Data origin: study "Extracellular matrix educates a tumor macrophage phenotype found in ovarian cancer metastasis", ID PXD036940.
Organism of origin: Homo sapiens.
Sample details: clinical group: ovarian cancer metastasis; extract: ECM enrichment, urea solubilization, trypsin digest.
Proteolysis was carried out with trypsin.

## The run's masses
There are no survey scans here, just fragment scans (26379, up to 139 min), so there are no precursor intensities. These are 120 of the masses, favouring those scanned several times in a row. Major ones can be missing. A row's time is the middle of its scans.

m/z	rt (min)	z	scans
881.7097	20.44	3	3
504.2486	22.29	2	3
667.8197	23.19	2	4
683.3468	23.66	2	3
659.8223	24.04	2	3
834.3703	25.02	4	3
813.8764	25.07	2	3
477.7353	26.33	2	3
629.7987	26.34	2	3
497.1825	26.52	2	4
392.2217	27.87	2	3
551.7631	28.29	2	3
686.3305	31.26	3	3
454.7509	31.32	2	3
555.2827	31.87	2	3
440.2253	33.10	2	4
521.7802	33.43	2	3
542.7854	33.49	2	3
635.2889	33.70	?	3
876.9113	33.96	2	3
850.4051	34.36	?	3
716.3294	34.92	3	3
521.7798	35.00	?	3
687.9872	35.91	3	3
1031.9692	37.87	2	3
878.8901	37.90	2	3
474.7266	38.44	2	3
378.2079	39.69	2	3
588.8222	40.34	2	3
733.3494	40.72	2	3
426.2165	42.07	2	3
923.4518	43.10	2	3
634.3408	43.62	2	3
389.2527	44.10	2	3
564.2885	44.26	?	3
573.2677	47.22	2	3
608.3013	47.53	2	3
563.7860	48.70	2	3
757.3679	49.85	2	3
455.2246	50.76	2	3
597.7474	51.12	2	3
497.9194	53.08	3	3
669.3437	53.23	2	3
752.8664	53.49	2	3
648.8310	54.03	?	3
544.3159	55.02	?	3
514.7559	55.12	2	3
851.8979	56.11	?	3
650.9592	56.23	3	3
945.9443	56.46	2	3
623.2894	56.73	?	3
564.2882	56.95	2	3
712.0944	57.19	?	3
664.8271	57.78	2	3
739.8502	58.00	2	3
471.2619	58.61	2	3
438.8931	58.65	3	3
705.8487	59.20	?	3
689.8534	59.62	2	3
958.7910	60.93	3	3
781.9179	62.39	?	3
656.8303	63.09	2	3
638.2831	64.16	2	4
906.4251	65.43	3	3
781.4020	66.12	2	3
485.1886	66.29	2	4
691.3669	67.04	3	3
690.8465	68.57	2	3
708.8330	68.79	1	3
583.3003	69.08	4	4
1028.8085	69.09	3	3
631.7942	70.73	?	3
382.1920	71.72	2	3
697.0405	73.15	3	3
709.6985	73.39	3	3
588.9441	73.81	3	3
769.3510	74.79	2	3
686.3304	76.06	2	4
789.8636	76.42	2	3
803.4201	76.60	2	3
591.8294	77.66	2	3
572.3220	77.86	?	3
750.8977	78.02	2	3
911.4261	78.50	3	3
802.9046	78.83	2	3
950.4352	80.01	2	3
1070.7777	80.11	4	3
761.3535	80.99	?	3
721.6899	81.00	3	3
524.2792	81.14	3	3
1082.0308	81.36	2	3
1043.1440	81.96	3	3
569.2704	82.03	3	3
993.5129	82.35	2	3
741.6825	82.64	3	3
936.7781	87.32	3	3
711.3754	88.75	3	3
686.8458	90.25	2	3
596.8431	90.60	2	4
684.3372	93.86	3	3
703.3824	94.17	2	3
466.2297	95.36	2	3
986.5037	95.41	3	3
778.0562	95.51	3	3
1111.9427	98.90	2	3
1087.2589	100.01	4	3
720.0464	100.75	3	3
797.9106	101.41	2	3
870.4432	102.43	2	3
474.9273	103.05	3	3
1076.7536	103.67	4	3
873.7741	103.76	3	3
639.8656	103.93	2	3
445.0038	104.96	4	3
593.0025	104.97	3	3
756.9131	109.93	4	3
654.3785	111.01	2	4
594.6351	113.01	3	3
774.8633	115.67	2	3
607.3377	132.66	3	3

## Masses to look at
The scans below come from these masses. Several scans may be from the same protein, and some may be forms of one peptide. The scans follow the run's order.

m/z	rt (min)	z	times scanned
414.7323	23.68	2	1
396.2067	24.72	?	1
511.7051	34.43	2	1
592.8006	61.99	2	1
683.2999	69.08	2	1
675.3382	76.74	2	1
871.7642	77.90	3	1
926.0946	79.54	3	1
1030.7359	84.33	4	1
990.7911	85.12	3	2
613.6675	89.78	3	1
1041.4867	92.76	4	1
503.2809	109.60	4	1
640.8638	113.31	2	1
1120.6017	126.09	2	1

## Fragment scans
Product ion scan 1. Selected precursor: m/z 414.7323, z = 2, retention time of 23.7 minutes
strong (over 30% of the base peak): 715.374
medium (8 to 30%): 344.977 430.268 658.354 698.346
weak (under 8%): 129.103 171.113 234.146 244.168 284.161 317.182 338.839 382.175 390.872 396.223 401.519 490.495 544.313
Peak annotations: 234.146 y(2) +SK | 430.268 y(4) +PV | 544.313 y(5) +N | 658.354 y(6) +N | 715.374 y(7) +G | 171.113 b(2) +LG | 129.103 y(1)-H2O | 698.346 y(7)-NH3 | 382.175 b(4)-NH3 | 284.161 int PVS
Assignment: LGNNPVSK
Certainty: high, 99%

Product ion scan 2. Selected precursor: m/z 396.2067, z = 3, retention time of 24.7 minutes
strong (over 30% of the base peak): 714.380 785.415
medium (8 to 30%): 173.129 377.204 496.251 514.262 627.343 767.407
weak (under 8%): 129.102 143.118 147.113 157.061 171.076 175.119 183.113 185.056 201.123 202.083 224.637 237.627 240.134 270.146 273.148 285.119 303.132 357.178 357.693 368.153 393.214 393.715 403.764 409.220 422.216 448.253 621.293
Peak annotations: 147.113 y(1) +K | 377.204 y(3) +TE | 514.262 y(4) +H | 627.343 y(5) +L | 714.380 y(6) +S | 357.693 y(6)^2+ | 785.415 y(7) +A | 393.214 y(7)^2+ | 202.083 b(2) +SN | 303.132 b(3) +T | 129.102 y(1)-H2O | 496.251 y(4)-H2O | 767.407 y(7)-H2O | 185.056 b(2)-NH3 | 285.119 b(3)-H2O | 173.129 int TV-CO | 183.113 int TV-H2O | 201.123 int TV | 409.220 int ASLH
Assignment: SNTVASLHTEK
Certainty: high, 99%

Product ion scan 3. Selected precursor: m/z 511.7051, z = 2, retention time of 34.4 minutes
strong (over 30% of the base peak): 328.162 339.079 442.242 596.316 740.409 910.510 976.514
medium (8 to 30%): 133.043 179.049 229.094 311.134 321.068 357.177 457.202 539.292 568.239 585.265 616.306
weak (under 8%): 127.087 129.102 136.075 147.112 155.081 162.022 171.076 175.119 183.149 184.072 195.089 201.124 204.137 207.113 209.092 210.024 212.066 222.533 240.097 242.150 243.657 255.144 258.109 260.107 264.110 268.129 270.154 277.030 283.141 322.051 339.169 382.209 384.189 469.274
Peak annotations: 179.049 y(1) +C(cam) | 339.079 y(2) +C(cam) | 229.094 b(2) +NN | 328.162 b(3) +V | 457.202 b(4) +E | 585.265 b(5) +Q | 321.068 y(2)-H2O | 212.066 b(2)-NH3 | 311.134 b(3)-NH3 | 568.239 b(5)-NH3 | 339.169 int VEQ-H2O | 357.177 int VEQ | 133.043 imm C(cam)
Assignment: NNVEQVC(cam)C(cam)
Certainty: high, 99%

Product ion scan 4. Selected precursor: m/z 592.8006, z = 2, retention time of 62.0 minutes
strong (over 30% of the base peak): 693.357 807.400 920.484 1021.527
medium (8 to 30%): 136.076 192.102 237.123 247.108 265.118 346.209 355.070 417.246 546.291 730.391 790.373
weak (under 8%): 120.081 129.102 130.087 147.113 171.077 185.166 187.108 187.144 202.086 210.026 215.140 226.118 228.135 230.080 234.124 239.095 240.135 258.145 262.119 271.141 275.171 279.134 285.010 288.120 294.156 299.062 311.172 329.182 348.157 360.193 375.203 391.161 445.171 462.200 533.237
Peak annotations: 147.113 y(1) +K | 275.171 y(2) +Q | 346.209 y(3) +A | 417.246 y(4) +A | 546.291 y(5) +E | 693.357 y(6) +F | 807.400 y(7) +N | 920.484 y(8) +L | 1021.527 y(9) +T | 265.118 b(2) +YT | 129.102 y(1)-H2O | 130.087 y(1)-NH3 | 258.145 y(2)-NH3 | 329.182 y(3)-NH3 | 790.373 y(7)-NH3 | 247.108 b(2)-H2O | 360.193 b(3)-H2O | 237.123 a(2) | 187.144 int TL-CO | 215.140 int TL | 228.135 int LN | 234.124 int NF-CO | 262.119 int NF | 271.141 int AAQ | 348.157 int FEA | 375.203 int LNF | 391.161 int NFE | 462.200 int NFEA | 120.081 imm F | 136.076 imm Y
Assignment: YTLNFEAAQK
Certainty: high, 99%

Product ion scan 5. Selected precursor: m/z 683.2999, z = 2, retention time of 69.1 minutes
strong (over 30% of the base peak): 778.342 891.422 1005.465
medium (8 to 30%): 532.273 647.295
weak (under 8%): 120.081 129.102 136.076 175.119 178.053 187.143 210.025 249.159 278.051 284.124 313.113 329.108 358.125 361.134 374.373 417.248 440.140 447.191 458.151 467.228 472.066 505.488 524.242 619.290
Peak annotations: 175.119 y(1) +R | 417.248 y(3) +IE | 532.273 y(4) +D | 647.295 y(5) +D | 778.342 y(6) +M | 891.422 y(7) +L | 1005.465 y(8) +N | 361.134 b(4) | 458.151 b(5)-NH3
Assignment: GSTDNLMDDIER
Certainty: high, 99%

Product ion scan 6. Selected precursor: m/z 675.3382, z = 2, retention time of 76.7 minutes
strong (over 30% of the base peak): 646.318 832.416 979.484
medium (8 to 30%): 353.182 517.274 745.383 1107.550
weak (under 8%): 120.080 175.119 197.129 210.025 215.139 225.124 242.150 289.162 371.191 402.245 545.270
Peak annotations: 175.119 y(1) +R | 289.162 y(2) +N | 402.245 y(3) +I | 517.274 y(4) +D | 646.318 y(5) +E | 745.383 y(6) +V | 832.416 y(7) +S | 979.484 y(8) +F | 1107.550 y(9) +Q | 371.191 b(3) +ELQ | 545.270 y(9)-H2O^2+ | 225.124 b(2)-H2O | 353.182 b(3)-H2O | 215.139 a(2) | 242.150 int LQ | 120.080 imm F
Assignment: ELQFSVEDINR
Certainty: high, 99%

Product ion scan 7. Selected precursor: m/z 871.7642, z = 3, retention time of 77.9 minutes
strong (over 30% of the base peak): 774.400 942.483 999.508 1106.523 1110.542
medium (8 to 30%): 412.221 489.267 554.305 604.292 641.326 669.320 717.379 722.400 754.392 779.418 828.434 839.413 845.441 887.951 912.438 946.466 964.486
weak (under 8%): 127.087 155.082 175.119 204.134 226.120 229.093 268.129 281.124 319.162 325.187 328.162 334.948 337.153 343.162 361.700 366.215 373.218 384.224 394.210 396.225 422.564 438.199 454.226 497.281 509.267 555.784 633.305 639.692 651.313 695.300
Peak annotations: 204.134 y(2) +GK | 319.162 y(3) +D | 489.267 y(5) +GL | 604.292 y(6) +D | 717.379 y(7) +L | 774.400 y(8) +G | 845.441 y(9) +A | 942.483 y(10) +P | 999.508 y(11) +G | 754.392 y(16)^2+ | 887.951 y(19)^2+ +PP(ox)G | 155.082 b(2) +GP | 412.221 b(5) +SGL | 669.320 b(8) +P(ox)GS | 1106.523 b(13) | 1110.542 y(12)-NH3 | 964.486 y(21)-NH3^2+ | 281.124 b(4)-H2O | 394.210 b(5)-H2O | 651.313 b(8)-H2O | 127.087 a(2) | 384.224 a(5) | 641.326 a(8) | 226.120 int GPA | 268.129 int P(ox)GP | 343.162 int GLDG | 396.225 int IQGP | 438.199 int P(ox)GPP(ox)G
Assignment: GPSGLP(ox)GSP(ox)GPP(ox)GPP(ox)GIQGPAGLDGLDGK
Certainty: medium, 65%

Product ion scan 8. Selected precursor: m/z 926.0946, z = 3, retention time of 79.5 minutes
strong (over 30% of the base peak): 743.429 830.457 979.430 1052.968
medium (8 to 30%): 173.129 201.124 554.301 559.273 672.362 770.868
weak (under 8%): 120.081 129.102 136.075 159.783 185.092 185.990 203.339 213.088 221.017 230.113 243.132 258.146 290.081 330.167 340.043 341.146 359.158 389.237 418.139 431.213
Peak annotations: 389.237 y(3) +LEK | 743.429 y(7) | 830.457 y(8) +S | 770.868 y(16)^2+ | 979.430 y(19)^2+ +C(cam)EQ | 1052.968 y(20)^2+ +F | 201.124 b(2) +SL | 330.167 b(3) +E | 431.213 b(4) +T | 559.273 b(5) +Q | 672.362 b(6) +L | 129.102 y(1)-H2O | 258.146 y(2)-H2O | 173.129 a(2) | 185.092 int SP | 230.113 int TQ | 243.132 int LE | 290.081 int C(cam)E | 341.146 int ETQ-H2O | 359.158 int ETQ | 418.139 int C(cam)EQ | 120.081 imm F
Assignment: SLETQLFC(cam)EQGDGGTEGHSPSGILEK
Certainty: fairly high, 90%

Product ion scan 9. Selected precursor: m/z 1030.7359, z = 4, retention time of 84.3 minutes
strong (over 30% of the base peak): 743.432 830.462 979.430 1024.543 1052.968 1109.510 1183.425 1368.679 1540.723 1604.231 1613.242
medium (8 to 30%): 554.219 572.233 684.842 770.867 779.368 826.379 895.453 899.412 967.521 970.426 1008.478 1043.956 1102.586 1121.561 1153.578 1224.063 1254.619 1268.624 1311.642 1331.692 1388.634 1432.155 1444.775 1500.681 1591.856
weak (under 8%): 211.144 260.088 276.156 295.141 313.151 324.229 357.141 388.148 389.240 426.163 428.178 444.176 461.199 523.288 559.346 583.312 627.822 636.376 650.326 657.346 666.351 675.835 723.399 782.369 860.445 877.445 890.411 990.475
Against scan 8, the neutral mass is about 1343.65 Da heavier. The peaks in common include that scan's y(3), y(7), y(8), y(16)^2+, y(19)^2+ and y(20)^2+.
Peak annotations: 276.156 y(2) +EK | 389.240 y(3) +L | 559.346 y(5) +GI | 743.432 y(7) +PS | 830.462 y(8) +S | 967.521 y(9) +H | 1024.543 y(10) +G | 1153.578 y(11) +E | 627.822 y(12)^2+ +T | 1368.679 y(14) +GG | 684.842 y(14)^2+ | 1540.723 y(16) +GD | 770.867 y(16)^2+ | 899.412 y(18)^2+ +EQ | 979.430 y(19)^2+ +C(cam) | 1052.968 y(20)^2+ +F | 1109.510 y(21)^2+ +L | 1224.063 y(23)^2+ +TQ | 1388.634 y(26)^2+ +SLE | 1432.155 y(27)^2+ +S | 1500.681 y(28)^2+ +H | 1613.242 y(30)^2+ +PQ | 260.088 b(3) +SGD | 357.141 b(4) +P | 444.176 b(5) +S | 572.233 b(6) +Q | 782.369 b(8) +PL | 895.453 b(9) +L | 675.835 y(14)-H2O^2+ | 826.379 y(17)-NH3^2+ | 890.411 y(18)-H2O^2+ | 970.426 y(19)-H2O^2+ | 1043.956 y(20)-H2O^2+ | 1604.231 y(30)-H2O^2+ | 426.163 b(5)-H2O | 554.219 b(6)-H2O | 877.445 b(9)-H2O | 211.144 int PL | 295.141 int PSQ-H2O | 313.151 int PSQ | 324.229 int PLL | 428.178 int DPSQ | 523.288 int PSQPL | 636.376 int PSQPLL | 650.326 int PQHSSL
Assignment: SGDPSQPLLPQHSSLETQLFC(cam)EQGDGGTEGHSPSGILEK
Certainty: high, 99%

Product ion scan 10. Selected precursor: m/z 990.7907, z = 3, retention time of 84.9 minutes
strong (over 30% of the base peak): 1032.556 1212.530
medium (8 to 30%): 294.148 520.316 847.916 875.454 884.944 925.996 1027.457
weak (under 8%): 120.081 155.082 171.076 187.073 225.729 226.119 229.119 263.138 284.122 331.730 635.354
Peak annotations: 294.148 y(2) +M(ox)K | 520.316 y(4) +II | 155.082 b(2) +GP | 284.122 b(3) +E | 1027.457 b(11) | 1212.530 b(13) +QG | 171.076 int P(ox)G | 187.073 int EG | 226.119 int PQ | 229.119 int LD
Assignment: GPEGPQGPP(ox)GHQGPP(ox)GPDEC(cam)EILDIIM(ox)K
Certainty: very low, 30%

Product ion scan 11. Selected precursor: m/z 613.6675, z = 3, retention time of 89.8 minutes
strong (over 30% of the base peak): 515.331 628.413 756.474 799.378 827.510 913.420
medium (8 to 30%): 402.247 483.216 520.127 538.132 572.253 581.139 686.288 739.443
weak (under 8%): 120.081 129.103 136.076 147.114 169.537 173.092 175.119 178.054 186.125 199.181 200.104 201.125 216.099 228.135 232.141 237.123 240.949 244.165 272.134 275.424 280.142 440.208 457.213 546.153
Peak annotations: 175.119 y(1) +R | 402.247 y(3) +LN | 515.331 y(4) +L | 628.413 y(5) +L | 756.474 y(6) +Q | 827.510 y(7) +A | 280.142 b(3) +AAH | 572.253 b(5) +YE | 686.288 b(6) +N | 799.378 b(7) +L | 913.420 b(8) +N | 457.213 b(8)^2+ | 272.134 y(2)-NH3 | 739.443 y(6)-NH3 | 200.104 int AQ | 228.135 int NL | 136.076 imm Y
Assignment: AAHYENLNVAQLLLNR
Certainty: high, 99%

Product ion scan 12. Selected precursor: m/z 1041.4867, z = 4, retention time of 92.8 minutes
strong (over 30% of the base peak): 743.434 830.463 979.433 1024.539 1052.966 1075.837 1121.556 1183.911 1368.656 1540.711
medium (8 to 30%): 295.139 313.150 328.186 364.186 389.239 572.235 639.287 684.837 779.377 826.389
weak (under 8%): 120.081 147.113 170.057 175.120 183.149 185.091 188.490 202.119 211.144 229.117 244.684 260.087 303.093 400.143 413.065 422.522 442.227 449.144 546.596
Peak annotations: no assignments
Assignment: unidentified

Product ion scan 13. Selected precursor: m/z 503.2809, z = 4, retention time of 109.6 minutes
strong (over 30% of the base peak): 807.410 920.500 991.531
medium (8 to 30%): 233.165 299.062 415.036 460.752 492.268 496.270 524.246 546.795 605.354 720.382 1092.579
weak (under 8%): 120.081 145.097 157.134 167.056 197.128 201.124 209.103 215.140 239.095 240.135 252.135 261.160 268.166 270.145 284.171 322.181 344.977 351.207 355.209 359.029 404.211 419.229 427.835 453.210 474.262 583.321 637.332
Peak annotations: no assignments
Assignment: unidentified

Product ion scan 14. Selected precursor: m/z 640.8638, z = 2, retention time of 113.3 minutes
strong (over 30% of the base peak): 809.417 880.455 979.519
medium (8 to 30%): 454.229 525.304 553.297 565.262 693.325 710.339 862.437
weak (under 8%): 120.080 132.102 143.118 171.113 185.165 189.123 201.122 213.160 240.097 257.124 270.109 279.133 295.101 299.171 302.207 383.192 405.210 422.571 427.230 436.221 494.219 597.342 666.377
Peak annotations: 132.102 y(1) +I | 189.123 y(2) +G | 302.207 y(3) +L | 171.113 b(2) +AV | 299.171 b(3) +Q | 427.230 b(4) +Q | 809.417 b(8) | 880.455 b(9) +A | 979.519 b(10) +V | 862.437 b(9)-H2O | 143.118 a(2) | 185.165 int VL-CO | 213.160 int VL | 257.124 int QQ | 270.109 int PDG | 383.192 int PDGL | 454.229 int PDGLA | 553.297 int PDGLAV
Assignment: AVQQPDGLAVLGI
Certainty: high, 99%

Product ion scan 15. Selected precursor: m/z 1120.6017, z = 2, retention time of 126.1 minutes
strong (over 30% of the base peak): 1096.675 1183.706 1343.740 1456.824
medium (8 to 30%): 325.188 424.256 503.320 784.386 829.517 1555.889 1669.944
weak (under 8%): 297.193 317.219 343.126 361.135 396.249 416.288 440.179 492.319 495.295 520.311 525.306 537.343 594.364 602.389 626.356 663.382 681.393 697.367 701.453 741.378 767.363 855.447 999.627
Peak annotations: 317.219 y(3) +GIK | 416.288 y(4) +V | 503.320 y(5) +S | 602.389 y(6) +V | 701.453 y(7) +V | 829.517 y(8) +Q | 999.627 y(10) +GI | 1096.675 y(11) +P | 1183.706 y(12) +S | 1343.740 y(13) +C(cam) | 1456.824 y(14) +L | 1555.889 y(15) +V | 1669.944 y(16) +N | 361.135 b(3) +(carb)-DTT | 784.386 b(7) | 343.126 b(3)-H2O | 440.179 b(4)-H2O | 767.363 b(7)-NH3 | 325.188 int PLN | 424.256 int PLNV | 495.295 int PGIQV | 537.343 int PLNVL | 594.364 int PGIQVV | 697.367 int PLNVLC(cam)
Assignment: (carb)-DTTPLNVLC(cam)SPGIQVVSVGIK
Certainty: very low, 30%

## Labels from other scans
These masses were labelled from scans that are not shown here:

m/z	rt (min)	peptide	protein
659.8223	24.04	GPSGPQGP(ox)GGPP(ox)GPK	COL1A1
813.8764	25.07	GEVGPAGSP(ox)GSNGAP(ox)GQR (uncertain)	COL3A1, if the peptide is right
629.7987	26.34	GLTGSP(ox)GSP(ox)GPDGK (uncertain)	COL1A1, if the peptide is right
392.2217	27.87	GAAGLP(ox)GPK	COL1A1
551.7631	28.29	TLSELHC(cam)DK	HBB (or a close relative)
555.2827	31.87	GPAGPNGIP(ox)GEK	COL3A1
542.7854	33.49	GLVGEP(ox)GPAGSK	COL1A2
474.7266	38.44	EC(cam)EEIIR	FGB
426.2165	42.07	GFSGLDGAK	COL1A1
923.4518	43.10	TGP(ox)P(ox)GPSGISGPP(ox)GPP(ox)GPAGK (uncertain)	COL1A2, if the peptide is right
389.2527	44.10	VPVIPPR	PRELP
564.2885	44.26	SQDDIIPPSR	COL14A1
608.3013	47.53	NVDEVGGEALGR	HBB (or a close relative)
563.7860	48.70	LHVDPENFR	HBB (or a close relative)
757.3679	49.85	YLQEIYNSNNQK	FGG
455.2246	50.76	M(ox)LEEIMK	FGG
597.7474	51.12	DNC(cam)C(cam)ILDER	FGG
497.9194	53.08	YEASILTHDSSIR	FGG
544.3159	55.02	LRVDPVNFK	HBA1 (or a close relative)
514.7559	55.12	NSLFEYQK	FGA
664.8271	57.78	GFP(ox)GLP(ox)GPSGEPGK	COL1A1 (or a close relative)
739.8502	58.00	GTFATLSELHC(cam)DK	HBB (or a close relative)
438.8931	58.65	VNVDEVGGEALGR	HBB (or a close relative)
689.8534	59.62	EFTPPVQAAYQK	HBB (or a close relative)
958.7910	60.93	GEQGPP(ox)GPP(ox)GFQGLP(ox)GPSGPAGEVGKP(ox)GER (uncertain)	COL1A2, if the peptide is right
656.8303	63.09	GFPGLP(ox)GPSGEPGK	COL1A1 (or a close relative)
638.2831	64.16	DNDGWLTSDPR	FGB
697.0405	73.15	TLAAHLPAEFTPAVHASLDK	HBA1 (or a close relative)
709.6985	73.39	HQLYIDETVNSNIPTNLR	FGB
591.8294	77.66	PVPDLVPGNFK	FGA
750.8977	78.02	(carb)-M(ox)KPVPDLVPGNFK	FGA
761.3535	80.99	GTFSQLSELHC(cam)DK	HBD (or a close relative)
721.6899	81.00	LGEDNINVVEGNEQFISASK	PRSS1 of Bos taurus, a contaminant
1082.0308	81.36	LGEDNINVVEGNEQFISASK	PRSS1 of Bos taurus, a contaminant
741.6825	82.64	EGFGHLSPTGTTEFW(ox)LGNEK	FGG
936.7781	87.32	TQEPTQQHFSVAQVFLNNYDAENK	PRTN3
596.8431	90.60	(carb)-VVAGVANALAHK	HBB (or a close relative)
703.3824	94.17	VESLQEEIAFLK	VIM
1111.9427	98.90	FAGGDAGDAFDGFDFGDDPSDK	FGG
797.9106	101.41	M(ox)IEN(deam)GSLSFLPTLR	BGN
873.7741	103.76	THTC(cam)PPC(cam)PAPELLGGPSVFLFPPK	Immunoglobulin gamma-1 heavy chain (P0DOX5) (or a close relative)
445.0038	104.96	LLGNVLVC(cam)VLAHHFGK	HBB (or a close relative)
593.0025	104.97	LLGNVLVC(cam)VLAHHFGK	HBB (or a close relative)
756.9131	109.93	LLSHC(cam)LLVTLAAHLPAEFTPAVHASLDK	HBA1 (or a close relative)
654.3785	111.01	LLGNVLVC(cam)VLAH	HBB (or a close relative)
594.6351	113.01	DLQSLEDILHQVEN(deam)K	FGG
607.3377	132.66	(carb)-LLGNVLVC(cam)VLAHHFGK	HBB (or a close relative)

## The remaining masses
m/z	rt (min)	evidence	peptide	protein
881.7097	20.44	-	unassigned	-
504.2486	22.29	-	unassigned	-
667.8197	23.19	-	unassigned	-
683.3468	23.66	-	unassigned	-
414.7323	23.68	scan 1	LGNNPVSK	APOB
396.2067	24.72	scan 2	SNTVASLHTEK	APOB
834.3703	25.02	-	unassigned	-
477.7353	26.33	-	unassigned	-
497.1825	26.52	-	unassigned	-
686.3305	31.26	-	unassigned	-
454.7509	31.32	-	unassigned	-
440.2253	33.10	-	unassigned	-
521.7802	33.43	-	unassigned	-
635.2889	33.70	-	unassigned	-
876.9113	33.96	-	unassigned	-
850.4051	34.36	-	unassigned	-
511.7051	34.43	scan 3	NNVEQVC(cam)C(cam)	COL6A1
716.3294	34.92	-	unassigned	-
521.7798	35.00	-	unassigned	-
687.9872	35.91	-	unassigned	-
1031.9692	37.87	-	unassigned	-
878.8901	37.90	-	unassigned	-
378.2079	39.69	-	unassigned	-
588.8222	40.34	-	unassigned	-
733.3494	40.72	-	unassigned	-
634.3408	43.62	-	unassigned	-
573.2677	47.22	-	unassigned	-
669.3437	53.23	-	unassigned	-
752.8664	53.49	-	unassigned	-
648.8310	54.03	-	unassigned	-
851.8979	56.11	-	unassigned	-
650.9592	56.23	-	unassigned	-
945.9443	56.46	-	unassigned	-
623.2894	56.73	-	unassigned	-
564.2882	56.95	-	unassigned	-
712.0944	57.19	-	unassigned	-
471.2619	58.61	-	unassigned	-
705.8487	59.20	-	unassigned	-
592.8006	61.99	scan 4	YTLNFEAAQK	VCAN
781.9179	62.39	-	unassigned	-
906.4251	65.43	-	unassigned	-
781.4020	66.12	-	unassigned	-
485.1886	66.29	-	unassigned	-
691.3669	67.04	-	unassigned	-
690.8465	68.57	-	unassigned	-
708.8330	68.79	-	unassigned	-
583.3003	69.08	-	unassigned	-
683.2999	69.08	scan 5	GSTDNLMDDIER	CCT8
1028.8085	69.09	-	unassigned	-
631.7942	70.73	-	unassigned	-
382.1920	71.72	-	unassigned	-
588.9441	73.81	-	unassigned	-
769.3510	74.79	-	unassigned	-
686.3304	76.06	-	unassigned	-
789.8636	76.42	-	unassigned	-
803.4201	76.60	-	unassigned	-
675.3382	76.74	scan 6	ELQFSVEDINR	ANK1
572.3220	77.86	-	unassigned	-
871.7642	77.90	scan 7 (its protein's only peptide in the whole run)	GPSGLP(ox)GSP(ox)GPP(ox)GPP(ox)GIQGPAGLDGLDGK (uncertain)	COL16A1, if the peptide is right (rests on one peptide)
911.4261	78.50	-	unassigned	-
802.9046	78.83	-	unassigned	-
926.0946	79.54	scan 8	SLETQLFC(cam)EQGDGGTEGHSPSGILEK	SLC4A1
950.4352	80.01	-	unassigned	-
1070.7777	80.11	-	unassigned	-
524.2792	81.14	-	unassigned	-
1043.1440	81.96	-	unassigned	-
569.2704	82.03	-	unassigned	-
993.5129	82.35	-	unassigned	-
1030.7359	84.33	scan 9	SGDPSQPLLPQHSSLETQLFC(cam)EQGDGGTEGHSPSGILEK	SLC4A1
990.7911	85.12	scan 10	GPEGPQGPP(ox)GHQGPP(ox)GPDEC(cam)EILDIIM(ox)K (only a guess)	COL6A1, if the peptide is right
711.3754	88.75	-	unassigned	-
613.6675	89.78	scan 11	AAHYENLNVAQLLLNR	ANK1
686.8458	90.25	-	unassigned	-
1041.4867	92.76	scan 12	unassigned	-
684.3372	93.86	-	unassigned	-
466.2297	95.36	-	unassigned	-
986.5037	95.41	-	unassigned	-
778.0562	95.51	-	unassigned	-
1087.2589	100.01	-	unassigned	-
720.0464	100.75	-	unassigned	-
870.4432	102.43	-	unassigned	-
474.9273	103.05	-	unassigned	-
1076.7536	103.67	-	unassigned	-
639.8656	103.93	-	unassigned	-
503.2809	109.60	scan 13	unassigned	-
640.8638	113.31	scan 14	AVQQPDGLAVLGI	CA2
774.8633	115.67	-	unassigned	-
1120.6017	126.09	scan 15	(carb)-DTTPLNVLC(cam)SPGIQVVSVGIK (only a guess)	COL6A1, if the peptide is right

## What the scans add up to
- Scans 1 and 2: 2 peptides of Apolipoprotein B-100 (APOB, P04114). These scans cover residues 1443-1450 and 2854-2864 of its 4563 residues.
- Scans 6 and 11: 2 peptides of Ankyrin-1 (ANK1, P16157). These scans cover residues 213-228 and 1424-1434 of its 1881 residues.
- Scans 8 and 9: 2 peptides of Band 3 anion transport protein (SLC4A1, P02730). These scans cover residues 181-219 of its 911 residues.